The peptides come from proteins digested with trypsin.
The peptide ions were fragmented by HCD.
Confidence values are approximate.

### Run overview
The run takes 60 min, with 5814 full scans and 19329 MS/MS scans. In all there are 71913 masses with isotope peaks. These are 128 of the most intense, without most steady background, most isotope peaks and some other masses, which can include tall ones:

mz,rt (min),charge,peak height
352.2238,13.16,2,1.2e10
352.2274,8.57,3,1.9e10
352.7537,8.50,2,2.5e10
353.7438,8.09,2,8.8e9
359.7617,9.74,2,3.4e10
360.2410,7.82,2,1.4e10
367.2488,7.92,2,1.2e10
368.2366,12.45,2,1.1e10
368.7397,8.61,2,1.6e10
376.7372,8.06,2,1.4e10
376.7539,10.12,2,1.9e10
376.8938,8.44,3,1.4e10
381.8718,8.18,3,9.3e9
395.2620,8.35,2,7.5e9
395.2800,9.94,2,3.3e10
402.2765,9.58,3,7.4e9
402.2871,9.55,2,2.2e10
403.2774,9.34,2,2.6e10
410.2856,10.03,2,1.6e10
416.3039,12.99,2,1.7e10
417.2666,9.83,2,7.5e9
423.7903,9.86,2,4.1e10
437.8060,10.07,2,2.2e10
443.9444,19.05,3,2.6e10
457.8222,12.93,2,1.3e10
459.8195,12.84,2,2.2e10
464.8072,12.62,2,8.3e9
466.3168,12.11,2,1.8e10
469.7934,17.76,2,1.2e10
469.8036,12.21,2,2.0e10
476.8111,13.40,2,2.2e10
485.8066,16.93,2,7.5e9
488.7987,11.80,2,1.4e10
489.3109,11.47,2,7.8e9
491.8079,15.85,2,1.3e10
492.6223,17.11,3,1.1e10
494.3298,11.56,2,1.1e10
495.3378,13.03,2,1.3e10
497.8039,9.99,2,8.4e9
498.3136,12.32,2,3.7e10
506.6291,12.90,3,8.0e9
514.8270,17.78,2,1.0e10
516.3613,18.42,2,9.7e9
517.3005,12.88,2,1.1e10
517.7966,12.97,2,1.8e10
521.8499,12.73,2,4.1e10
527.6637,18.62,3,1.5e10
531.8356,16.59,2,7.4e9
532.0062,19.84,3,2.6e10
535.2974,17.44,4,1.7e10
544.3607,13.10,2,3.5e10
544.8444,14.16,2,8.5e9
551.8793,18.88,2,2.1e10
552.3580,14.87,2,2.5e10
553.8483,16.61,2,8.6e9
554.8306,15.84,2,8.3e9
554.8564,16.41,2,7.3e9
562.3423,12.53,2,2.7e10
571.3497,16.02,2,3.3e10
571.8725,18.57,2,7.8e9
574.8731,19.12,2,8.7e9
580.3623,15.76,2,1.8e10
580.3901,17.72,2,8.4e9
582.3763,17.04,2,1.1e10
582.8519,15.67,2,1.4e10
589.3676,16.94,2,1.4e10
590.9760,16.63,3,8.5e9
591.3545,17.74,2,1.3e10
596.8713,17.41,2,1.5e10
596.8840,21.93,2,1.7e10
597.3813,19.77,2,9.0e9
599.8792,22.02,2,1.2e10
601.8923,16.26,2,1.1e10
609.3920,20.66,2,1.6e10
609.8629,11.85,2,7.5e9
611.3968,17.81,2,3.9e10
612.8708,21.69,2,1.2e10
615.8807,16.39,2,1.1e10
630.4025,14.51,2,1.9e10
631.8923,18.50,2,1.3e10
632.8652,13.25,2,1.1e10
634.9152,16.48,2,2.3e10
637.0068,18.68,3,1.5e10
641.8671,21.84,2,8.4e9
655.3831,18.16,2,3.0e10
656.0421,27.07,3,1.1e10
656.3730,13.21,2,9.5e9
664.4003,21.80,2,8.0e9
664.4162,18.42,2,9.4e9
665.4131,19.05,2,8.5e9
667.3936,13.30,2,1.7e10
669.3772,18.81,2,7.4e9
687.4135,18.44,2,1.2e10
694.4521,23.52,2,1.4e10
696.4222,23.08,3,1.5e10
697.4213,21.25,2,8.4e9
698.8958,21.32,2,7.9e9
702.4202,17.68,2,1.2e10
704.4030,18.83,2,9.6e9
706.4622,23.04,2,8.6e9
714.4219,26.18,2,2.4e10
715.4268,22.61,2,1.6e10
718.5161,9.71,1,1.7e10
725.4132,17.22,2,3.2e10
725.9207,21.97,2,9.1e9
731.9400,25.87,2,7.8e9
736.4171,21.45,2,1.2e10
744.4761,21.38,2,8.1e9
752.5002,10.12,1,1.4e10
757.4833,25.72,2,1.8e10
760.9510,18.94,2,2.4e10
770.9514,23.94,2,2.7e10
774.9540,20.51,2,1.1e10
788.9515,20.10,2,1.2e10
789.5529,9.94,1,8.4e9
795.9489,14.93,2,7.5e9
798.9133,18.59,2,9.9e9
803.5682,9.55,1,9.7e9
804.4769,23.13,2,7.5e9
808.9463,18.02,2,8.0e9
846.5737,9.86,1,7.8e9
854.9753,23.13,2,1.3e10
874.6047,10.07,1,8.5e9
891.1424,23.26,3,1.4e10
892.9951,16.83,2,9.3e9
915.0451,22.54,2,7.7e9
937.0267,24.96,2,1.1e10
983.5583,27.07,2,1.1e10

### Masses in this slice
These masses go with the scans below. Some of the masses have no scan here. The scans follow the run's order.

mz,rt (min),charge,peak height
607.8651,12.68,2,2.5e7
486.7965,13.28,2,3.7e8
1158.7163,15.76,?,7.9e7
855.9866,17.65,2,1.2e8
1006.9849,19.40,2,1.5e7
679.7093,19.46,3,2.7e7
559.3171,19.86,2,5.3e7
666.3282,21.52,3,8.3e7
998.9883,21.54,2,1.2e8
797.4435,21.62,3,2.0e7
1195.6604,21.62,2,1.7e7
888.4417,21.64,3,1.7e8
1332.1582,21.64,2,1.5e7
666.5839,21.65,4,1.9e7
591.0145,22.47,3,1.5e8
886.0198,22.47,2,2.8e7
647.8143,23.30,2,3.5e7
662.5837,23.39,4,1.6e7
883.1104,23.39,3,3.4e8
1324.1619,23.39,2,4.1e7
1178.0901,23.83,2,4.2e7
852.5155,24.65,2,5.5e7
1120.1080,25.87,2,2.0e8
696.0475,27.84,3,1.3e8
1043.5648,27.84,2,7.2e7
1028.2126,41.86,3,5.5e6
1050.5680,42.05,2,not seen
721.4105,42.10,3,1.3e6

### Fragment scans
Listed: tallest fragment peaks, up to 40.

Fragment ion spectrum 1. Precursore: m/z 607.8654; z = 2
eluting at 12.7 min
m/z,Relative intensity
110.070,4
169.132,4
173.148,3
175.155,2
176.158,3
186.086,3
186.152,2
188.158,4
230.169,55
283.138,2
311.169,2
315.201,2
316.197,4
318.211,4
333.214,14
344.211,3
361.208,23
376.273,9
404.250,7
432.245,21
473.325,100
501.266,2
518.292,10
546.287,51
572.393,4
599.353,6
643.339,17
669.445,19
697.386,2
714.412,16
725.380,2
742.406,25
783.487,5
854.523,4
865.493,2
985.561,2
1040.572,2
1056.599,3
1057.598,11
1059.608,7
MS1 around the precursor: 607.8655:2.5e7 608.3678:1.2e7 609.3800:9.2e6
Top hit: [+229.1629]-MANPVPK[+229.1629]
Chance of being right: 99%
Fragment matches: 473.325 y2 | 230.169 cleaved tag | 546.287 b3 | 742.406 b5 | 361.208 b1 | 432.245 b2 | 669.445 y4 | 643.339 b4 | 714.412 a5 | 333.214 a1 | 518.292 a3 | 376.273 y1 | 404.250 a2 | 599.353 precursor-NH3++ | 783.487 y5 | 854.523 y6 | 572.393 y3 | 186.086 internal-AN | 283.138 internal-ANP | 725.380 b5-NH3 | 311.169 internal-NPV

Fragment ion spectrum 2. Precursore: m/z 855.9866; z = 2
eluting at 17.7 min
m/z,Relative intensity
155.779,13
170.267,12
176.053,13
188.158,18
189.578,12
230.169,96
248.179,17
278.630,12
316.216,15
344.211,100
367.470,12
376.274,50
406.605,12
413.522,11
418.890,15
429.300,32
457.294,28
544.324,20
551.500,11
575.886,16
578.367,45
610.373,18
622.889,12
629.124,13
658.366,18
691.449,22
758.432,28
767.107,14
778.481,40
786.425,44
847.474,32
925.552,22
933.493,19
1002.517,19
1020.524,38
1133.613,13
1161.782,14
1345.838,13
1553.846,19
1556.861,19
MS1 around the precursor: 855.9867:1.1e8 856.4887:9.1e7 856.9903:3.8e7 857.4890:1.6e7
Top hit: [+229.1629]-NISNQFSITTK[+229.1629]
Chance of being right: 99%
Fragment matches: 344.211 b1 | 230.169 cleaved tag | 376.274 y1 | 578.367 y3 | 786.425 b5 | 778.481 y5 | 1020.524 b7 | 429.300 a2 | 847.474 precursor-NH3++ | 758.432 a5 | 457.294 b2 | 925.552 y6 | 691.449 y4 | 544.324 b3 | 933.493 b6 | 1002.517 b7-H2O | 658.366 b4 | 316.216 a1 | 1133.613 b8

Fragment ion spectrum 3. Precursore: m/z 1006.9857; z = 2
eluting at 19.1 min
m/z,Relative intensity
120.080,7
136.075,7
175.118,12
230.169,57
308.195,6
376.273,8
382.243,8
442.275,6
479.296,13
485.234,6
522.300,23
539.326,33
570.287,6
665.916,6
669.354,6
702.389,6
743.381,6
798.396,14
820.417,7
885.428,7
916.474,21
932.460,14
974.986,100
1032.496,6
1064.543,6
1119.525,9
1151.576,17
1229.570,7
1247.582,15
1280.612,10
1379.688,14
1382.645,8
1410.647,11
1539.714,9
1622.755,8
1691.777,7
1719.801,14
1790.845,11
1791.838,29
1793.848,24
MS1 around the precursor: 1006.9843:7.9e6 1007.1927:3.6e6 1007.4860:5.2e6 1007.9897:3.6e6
Top hit: [+229.1629]-PM[+15.9949]C[+57.0215]VESFSQYPPLGR
Chance of being right: 80%
Also possible: [+229.1629]-P[+15.9949]MC[+57.0215]VESFSQYPPLGR 20%
Fragment matches for the leading candidate: 974.986 precursor-CH4SO++ | 230.169 cleaved tag | 539.326 y5 | 522.300 y5-NH3 | 1151.576 y10 | 1247.582 b9-CH4SO | 1379.688 y12 | 798.396 b5-CH4SO | 175.118 y1 | 1410.647 b10-CH4SO | 1280.612 y11 | 1539.714 y13 | 1119.525 b8-CH4SO | 1622.755 y14-CH4SO | 885.428 b6-CH4SO | 136.075 immonium Y | 120.080 immonium F | 1064.543 y9 | 570.287 b3-CH4SO | 442.275 y4 | 702.389 y6 | 308.195 internal-PPL | 1032.496 b7-CH4SO | 669.354 b4-CH4SO

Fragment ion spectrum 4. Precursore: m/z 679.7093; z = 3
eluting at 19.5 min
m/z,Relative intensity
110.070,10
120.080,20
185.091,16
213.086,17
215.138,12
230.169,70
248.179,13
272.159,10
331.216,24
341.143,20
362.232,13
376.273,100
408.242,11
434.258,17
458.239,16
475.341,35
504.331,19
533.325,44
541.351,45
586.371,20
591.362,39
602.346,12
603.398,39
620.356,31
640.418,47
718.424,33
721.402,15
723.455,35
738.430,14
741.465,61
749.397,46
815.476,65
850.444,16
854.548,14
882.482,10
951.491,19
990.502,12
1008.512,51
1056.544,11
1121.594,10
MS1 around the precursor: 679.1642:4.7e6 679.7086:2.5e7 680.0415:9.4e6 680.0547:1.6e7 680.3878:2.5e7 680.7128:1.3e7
Top hit: [+229.1629]-FGVSETTGLTPDQVK[+229.1629]
Chance of being right: 99%
Fragment matches: 376.273 y1 | 230.169 cleaved tag | 815.476 y5 | 1008.512 b8 | 749.397 b5 | 533.325 b3 | 603.398 y3 | 475.341 y2 | 718.424 y4 | 620.356 b4 | 120.080 immonium F | 586.371 y3-NH3 | 341.143 internal-PDQ | 951.491 b7 | 434.258 b2 | 213.086 internal-PD | 185.091 internal-PD-CO | 850.444 b6 | 721.402 a5 | 602.346 b4-H2O | 990.502 b8-H2O | 215.138 internal-LT | 408.242 y5++ | 1121.594 b9 | 272.159 internal-TGL

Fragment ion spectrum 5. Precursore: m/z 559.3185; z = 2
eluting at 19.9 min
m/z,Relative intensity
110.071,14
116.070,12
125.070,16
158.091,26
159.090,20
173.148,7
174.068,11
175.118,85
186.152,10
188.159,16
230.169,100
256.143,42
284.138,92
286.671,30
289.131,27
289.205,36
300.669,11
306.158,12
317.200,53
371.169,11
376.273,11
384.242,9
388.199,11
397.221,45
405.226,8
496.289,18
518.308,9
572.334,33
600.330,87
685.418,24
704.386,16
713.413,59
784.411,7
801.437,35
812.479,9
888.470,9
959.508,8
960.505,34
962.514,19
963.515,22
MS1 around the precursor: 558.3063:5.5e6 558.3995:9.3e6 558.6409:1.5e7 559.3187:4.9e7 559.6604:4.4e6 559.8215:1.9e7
Top hit: [+229.1629]-SPWLVMR
Chance of being right: 99%
Fragment matches: 230.169 cleaved tag | 284.138 internal-PW | 600.330 b3 | 175.118 y1 | 713.413 b4 | 317.200 b1 | 397.221 internal-PWL | 256.143 internal-PW-CO | 289.205 a1 | 801.437 y6 | 572.334 a3 | 289.131 y2-NH3 | 158.091 y1-NH3 | 685.418 a4 | 159.090 immonium W | 496.289 internal-PWLV | 704.386 y5 | 306.158 y2 | 388.199 y3-NH3 | 518.308 y4 | 812.479 b5 | 405.226 y3 | 784.411 y6-NH3

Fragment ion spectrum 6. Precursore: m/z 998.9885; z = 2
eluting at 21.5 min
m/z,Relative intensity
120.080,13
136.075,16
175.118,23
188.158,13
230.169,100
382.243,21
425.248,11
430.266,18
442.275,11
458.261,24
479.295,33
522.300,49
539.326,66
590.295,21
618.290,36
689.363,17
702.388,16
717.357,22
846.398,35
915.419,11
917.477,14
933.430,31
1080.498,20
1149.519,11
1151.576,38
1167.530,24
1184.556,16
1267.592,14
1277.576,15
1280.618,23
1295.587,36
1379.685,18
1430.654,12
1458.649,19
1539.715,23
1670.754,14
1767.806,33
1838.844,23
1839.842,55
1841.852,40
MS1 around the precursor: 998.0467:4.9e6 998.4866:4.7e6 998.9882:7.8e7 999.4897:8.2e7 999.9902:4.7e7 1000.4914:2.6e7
Top hit: [+229.1629]-PMC[+57.0215]VESFSQYPPLGR
Chance of being right: 99%
Fragment matches: 230.169 cleaved tag | 539.326 y5 | 522.300 y5-NH3 | 1151.576 y10 | 618.290 b3 | 1295.587 b9 | 846.398 b5 | 933.430 b6 | 458.261 b2 | 1167.530 b8 | 175.118 y1 | 1280.618 y11 | 1539.715 y13 | 717.357 b4 | 590.295 a3 | 1080.498 b7 | 1458.649 b10 | 430.266 a2 | 1379.685 y12 | 689.363 a4 | 136.075 immonium Y | 702.388 y6 | 1277.576 b9-H2O | 917.477 y8 | 1670.754 y14 | 1267.592 a9 | 120.080 immonium F | 1430.654 a10 | 1149.519 b8-H2O | 915.419 b6-H2O | 442.275 y4 | 425.248 y4-NH3

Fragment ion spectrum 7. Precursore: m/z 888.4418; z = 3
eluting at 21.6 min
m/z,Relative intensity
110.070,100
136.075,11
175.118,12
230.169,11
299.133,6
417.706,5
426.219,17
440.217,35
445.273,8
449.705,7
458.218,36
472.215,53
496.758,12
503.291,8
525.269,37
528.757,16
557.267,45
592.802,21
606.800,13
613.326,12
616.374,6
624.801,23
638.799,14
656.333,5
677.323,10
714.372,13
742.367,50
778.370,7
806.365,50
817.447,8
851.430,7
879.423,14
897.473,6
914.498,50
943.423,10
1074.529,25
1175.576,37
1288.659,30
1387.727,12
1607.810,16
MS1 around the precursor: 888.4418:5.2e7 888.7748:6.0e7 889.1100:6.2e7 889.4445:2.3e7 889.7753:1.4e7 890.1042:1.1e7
Top hit: [+229.1629]-M[+15.9949]WNEHLGYVLTC[+57.0215]PSNLGTGLR
Chance of being right: 95%
Fragment matches: 110.070 immonium H | 472.215 b5++ | 806.365 b4 | 914.498 y9 | 742.367 b4-CH4SO | 557.267 b7++ | 1175.576 y11 | 1288.659 y12 | 1074.529 y10 | 1607.810 y15 | 528.757 b6++ | 879.423 b5-CH4SO | 638.799 b8++ | 1387.727 y13 | 613.326 b3-CH4SO | 175.118 y1 | 136.075 immonium Y | 230.169 cleaved tag | 677.323 b3 | 943.423 b5 | 503.291 y5 | 817.447 y8 | 778.370 a4 | 299.133 internal-PSN | 897.473 y9-NH3 | 616.374 y6

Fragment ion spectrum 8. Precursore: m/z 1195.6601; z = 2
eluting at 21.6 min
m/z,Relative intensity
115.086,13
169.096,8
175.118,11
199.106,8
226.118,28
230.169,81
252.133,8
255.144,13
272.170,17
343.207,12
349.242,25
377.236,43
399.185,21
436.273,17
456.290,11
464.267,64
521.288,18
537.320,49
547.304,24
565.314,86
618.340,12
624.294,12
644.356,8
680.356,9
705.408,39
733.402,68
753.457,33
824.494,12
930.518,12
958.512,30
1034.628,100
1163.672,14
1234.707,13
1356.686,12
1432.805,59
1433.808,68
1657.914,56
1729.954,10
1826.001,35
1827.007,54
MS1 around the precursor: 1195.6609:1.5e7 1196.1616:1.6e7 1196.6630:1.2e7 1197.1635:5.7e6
Top hit: [+229.1629]-FSTPAPQPTAEPLAPTVLAPR
Chance of being right: 99%
Fragment matches: 1034.628 y10 | 565.314 b3 | 230.169 cleaved tag | 1433.808 y14 M+1 | 733.402 b5 | 464.267 b2 | 1432.805 y14 | 1657.914 y16 | 1827.007 y18 M+1 | 537.320 a3 | 377.236 b1 | 705.408 a5 | 1826.001 y18 | 753.457 y7 | 958.512 b7 | 226.118 internal-PQ | 349.242 a1 | 547.304 b3-H2O | 399.185 internal-PTAE | 272.170 y2 | 436.273 a2 | 1163.672 y11 | 255.144 y2-NH3 | 1234.707 y12 | 624.294 internal-PQPTAE | 1356.686 b11 | 343.207 y3 | 824.494 y8 | 930.518 a7 | 175.118 y1 | 456.290 y4 | 169.096 internal-PA | 199.106 internal-TP | 644.356 b4-H2O

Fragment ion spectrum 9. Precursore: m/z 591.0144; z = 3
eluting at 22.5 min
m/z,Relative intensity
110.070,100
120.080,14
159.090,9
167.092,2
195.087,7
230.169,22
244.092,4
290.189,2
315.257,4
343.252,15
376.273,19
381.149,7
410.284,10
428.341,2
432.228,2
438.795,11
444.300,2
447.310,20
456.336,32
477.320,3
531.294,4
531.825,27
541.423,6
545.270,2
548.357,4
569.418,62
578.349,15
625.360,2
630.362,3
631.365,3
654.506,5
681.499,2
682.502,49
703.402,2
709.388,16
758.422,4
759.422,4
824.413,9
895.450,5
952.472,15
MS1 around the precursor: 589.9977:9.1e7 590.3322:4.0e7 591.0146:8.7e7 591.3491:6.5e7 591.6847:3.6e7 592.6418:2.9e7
Top hit: [+229.1629]-LLLLHGADMMAK[+229.1629]
Chance of being right: 99%
Fragment matches: 110.070 immonium H | 569.418 b3 | 682.502 b4 | 456.336 b2 | 531.825 b8++ | 230.169 cleaved tag | 447.310 y2 | 376.273 y1 | 709.388 y4 | 578.349 y3 | 952.472 y7 | 343.252 b1 | 438.795 b6++ | 410.284 b5++ | 824.413 y5 | 195.087 internal-HG | 381.149 internal-HGAD | 541.423 a3 | 895.450 y6 | 654.506 a4 | 315.257 a1 | 244.092 internal-GAD | 167.092 internal-HG-CO | 545.270 y8++ | 428.341 a2

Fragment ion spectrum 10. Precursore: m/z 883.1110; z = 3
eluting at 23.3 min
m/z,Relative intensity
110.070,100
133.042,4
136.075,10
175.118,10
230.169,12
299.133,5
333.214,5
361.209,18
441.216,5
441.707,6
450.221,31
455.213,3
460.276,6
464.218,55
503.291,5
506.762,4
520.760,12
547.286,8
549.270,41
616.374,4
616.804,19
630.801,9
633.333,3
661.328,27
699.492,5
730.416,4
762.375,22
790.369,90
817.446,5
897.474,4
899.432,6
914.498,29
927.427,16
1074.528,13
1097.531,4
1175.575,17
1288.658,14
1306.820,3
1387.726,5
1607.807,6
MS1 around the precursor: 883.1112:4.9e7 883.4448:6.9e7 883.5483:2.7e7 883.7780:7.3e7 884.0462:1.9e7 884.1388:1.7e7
Against scan 7, the neutral mass is about 15.99 Da lighter. Recurring here: scan 7's y6, y8, y9, y10, y11, y12, y13 and y15. Shifted by that mass, divided by the ion's charge: that scan's b3 to 661.328, b4 to 790.369, b5 to 927.427, b5++ to 464.218, b6++ to 520.760.
Top hit: [+229.1629]-MWNEHLGYVLTC[+57.0215]PSNLGTGLR
Chance of being right: 99%
Fragment matches: 110.070 immonium H | 790.369 b4 | 464.218 b5++ | 549.270 b7++ | 914.498 y9 | 661.328 b3 | 762.375 a4 | 361.209 b1 | 1175.575 y11 | 927.427 b5 | 1288.658 y12 | 1074.528 y10 | 520.760 b6++ | 230.169 cleaved tag | 175.118 y1 | 136.075 immonium Y | 630.801 b8++ | 547.286 b2 | 899.432 a5 | 1607.807 y15 | 503.291 y5 | 333.214 a1 | 299.133 internal-PSN | 1387.726 y13 | 817.446 y8 | 1097.531 b7 | 616.374 y6 | 133.042 immonium C(cam) | 897.474 y9-NH3 | 730.416 y7 | 455.213 b5-H2O++ | 633.333 a3

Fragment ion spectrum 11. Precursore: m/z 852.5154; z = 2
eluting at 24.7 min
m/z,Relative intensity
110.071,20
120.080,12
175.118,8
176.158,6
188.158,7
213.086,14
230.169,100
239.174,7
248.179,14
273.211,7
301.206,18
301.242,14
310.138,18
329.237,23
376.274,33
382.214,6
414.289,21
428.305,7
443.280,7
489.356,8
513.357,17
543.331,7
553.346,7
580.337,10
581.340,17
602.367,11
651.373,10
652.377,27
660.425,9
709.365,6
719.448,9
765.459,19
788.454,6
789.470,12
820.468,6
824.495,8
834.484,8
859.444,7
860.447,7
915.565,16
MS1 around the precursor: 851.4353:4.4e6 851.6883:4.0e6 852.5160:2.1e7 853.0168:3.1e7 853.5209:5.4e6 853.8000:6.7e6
Top hit: [+229.1629]-ALVFQ[+0.9840]PVTELK[+229.1629]
Chance of being right: 99%
Fragment matches: 230.169 cleaved tag | 376.274 y1 | 414.289 b2 | 301.206 b1 | 513.357 b3 | 915.565 y6 | 120.080 immonium F | 789.470 b5 | 719.448 y4 | 660.425 b4 | 489.356 y2 | 273.211 a1

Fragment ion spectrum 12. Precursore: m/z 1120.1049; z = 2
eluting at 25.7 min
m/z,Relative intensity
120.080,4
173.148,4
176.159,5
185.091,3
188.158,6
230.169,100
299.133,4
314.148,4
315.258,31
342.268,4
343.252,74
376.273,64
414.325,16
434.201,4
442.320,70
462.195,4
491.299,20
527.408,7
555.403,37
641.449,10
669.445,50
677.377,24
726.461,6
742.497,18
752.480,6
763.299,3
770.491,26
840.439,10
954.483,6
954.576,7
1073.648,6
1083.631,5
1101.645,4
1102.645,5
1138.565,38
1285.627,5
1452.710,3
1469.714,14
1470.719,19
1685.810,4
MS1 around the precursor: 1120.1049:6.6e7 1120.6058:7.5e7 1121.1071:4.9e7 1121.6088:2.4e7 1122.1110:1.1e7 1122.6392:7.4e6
Top hit: [+229.1629]-LVLNTPSFPSNYWDK[+229.1629]
Chance of being right: 99%
Fragment matches: 230.169 cleaved tag | 343.252 b1 | 442.320 b2 | 376.273 y1 | 669.445 b4 | 1138.565 y7 | 555.403 b3 | 315.258 a1 | 770.491 b5 | 677.377 y3 | 491.299 y2 | 1470.719 y10 M+1 | 742.497 a5 | 414.325 a2 | 1469.714 y10 | 840.439 y4 | 641.449 a4 | 954.576 b7 | 527.408 a3 | 752.480 b5-H2O | 954.483 y5 | 1073.648 a8 | 1285.627 y8 | 1083.631 b8-H2O | 1102.645 b8 M+1 | 462.195 internal-PSNY | 299.133 internal-PSN | 120.080 immonium F | 1101.645 b8 | 763.299 internal-PSNYWD | 185.091 internal-PS

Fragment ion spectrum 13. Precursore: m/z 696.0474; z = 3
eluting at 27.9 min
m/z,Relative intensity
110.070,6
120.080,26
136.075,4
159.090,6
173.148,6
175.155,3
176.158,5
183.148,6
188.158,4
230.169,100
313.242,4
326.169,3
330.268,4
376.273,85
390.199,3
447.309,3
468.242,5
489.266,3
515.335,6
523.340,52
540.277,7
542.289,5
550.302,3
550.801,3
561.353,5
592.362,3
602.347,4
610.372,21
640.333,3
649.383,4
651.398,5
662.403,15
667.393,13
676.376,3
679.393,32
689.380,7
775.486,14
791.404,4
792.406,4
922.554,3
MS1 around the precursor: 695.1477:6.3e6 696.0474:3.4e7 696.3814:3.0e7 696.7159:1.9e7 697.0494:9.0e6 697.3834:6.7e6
Top hit: [+229.1629]-C[+57.0215]VLSWLPPLDDGGAK[+229.1629]
Chance of being right: 99%
Fragment matches: 230.169 cleaved tag | 376.273 y1 | 689.380 b4 | 159.090 immonium W | 561.353 y4 | 602.347 b3 | 791.404 y6 | 489.266 b2 | 390.199 b1 | 447.309 y2 | 326.169 internal-PLD | 676.376 y5

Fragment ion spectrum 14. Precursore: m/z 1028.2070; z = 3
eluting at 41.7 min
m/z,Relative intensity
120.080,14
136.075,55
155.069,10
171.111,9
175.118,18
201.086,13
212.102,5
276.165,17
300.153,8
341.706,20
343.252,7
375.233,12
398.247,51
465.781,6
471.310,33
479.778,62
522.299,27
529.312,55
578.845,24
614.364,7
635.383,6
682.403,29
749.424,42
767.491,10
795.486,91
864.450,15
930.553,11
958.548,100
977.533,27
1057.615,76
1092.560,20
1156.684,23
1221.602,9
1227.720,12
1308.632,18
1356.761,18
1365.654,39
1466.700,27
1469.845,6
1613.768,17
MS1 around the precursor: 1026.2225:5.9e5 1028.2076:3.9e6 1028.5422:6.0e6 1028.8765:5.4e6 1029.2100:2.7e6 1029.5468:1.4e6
Top hit: [+229.1629]-LQPNLYVVAELFTGSEDLDNIFVTR
Chance of being right: 99%
Fragment matches: 958.548 b6 | 795.486 b5 | 1057.615 b7 | 136.075 immonium Y | 749.424 y6 | 1365.654 y12 | 471.310 b2 | 682.403 b4 | 522.299 y4 | 977.533 y8 | 1466.700 y13 | 1156.684 b8 | 1092.560 y9 | 175.118 y1 | 1356.761 b10 | 1308.632 y11 | 276.165 y2 | 1613.768 y14 | 864.450 y7 | 120.080 immonium F | 201.086 internal-AE | 375.233 y3 | 1227.720 b9 | 930.553 a6 | 767.491 a5 | 1221.602 y10 | 171.111 internal-VA | 300.153 internal-VAE | 343.252 b1 | 1469.845 b11 | 635.383 y5 | 212.102 internal-PN

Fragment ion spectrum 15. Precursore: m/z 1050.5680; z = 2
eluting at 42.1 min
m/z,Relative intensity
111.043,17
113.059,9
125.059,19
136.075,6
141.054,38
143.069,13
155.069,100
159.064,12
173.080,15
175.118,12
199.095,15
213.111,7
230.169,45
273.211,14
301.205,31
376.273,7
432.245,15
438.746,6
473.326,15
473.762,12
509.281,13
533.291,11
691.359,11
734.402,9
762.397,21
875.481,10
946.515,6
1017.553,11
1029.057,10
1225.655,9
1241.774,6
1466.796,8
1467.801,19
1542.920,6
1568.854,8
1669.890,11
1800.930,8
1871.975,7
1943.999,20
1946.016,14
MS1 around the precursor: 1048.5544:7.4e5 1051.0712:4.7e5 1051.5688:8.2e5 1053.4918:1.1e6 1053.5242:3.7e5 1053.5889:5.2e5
Top hit: [+229.1629]-AMTTGAIAAMLSTILYSR
Chance of being right: 99%
Fragment matches: 230.169 cleaved tag | 301.205 b1 | 762.397 b6 | 432.245 b2 | 273.211 a1 | 175.118 y1 | 1017.553 b9 | 691.359 b5 | 533.291 b3 | 875.481 b7 | 1225.655 y11 | 734.402 a6 | 1466.796 y14 | 946.515 b8 | 136.075 immonium Y

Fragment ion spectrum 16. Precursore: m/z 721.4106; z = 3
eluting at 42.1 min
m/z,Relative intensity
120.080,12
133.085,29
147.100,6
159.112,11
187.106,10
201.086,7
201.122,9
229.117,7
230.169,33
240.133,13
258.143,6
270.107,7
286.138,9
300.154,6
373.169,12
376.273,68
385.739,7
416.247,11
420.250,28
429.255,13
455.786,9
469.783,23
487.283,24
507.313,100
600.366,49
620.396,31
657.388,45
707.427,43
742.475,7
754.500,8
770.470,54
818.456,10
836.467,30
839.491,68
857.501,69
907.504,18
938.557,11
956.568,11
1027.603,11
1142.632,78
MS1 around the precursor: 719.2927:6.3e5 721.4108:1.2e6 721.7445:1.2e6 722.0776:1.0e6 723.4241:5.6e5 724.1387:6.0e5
Top hit: [+229.1629]-WAIGLSVADLAESIMK[+229.1629]
Chance of being right: 99%
Fragment matches: 507.313 y2 | 1142.632 b9 | 857.501 b6 | 839.491 b6-H2O | 376.273 y1 | 770.470 b5 | 600.366 b3 | 657.388 b4 | 707.427 y4 | 230.169 cleaved tag | 620.396 y3 | 836.467 y5 | 487.283 b2 | 907.504 y6 | 240.133 internal-GLS-H2O | 373.169 internal-SVAD | 956.568 b7 | 416.247 b1 | 159.112 internal-SV-CO | 1027.603 b8 | 938.557 b7-H2O | 187.106 internal-SV | 818.456 y5-H2O | 201.122 internal-LS | 286.138 internal-VAD | 742.475 a5 | 201.086 internal-AE | 229.117 internal-DL | 300.154 internal-ADL | 258.143 internal-GLS

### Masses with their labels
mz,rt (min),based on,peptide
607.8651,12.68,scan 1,[+229.1629]-MANPVPK[+229.1629]
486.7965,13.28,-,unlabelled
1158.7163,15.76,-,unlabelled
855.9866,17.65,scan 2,[+229.1629]-NISNQFSITTK[+229.1629]
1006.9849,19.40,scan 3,[+229.1629]-PM[+15.9949]C[+57.0215]VESFSQYPPLGR (site uncertain)
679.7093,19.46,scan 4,[+229.1629]-FGVSETTGLTPDQVK[+229.1629]
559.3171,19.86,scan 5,[+229.1629]-SPWLVMR
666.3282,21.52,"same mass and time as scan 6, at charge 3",[+229.1629]-PMC[+57.0215]VESFSQYPPLGR
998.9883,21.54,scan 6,[+229.1629]-PMC[+57.0215]VESFSQYPPLGR
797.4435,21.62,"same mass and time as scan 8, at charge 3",[+229.1629]-FSTPAPQPTAEPLAPTVLAPR
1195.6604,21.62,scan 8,[+229.1629]-FSTPAPQPTAEPLAPTVLAPR
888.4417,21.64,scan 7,[+229.1629]-M[+15.9949]WNEHLGYVLTC[+57.0215]PSNLGTGLR
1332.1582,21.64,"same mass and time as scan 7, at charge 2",[+229.1629]-M[+15.9949]WNEHLGYVLTC[+57.0215]PSNLGTGLR
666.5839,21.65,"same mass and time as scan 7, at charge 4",[+229.1629]-M[+15.9949]WNEHLGYVLTC[+57.0215]PSNLGTGLR
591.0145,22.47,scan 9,[+229.1629]-LLLLHGADMMAK[+229.1629]
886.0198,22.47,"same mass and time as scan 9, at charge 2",[+229.1629]-LLLLHGADMMAK[+229.1629]
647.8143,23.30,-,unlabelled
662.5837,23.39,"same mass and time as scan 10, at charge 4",[+229.1629]-MWNEHLGYVLTC[+57.0215]PSNLGTGLR
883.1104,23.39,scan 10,[+229.1629]-MWNEHLGYVLTC[+57.0215]PSNLGTGLR
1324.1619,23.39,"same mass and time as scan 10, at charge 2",[+229.1629]-MWNEHLGYVLTC[+57.0215]PSNLGTGLR
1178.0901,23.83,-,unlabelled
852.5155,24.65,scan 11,[+229.1629]-ALVFQ[+0.9840]PVTELK[+229.1629]
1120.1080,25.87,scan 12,[+229.1629]-LVLNTPSFPSNYWDK[+229.1629]
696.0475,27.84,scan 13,[+229.1629]-C[+57.0215]VLSWLPPLDDGGAK[+229.1629]
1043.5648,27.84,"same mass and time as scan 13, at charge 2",[+229.1629]-C[+57.0215]VLSWLPPLDDGGAK[+229.1629]
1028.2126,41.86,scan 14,[+229.1629]-LQPNLYVVAELFTGSEDLDNIFVTR
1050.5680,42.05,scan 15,[+229.1629]-AMTTGAIAAMLSTILYSR
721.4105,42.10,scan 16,[+229.1629]-WAIGLSVADLAESIMK[+229.1629]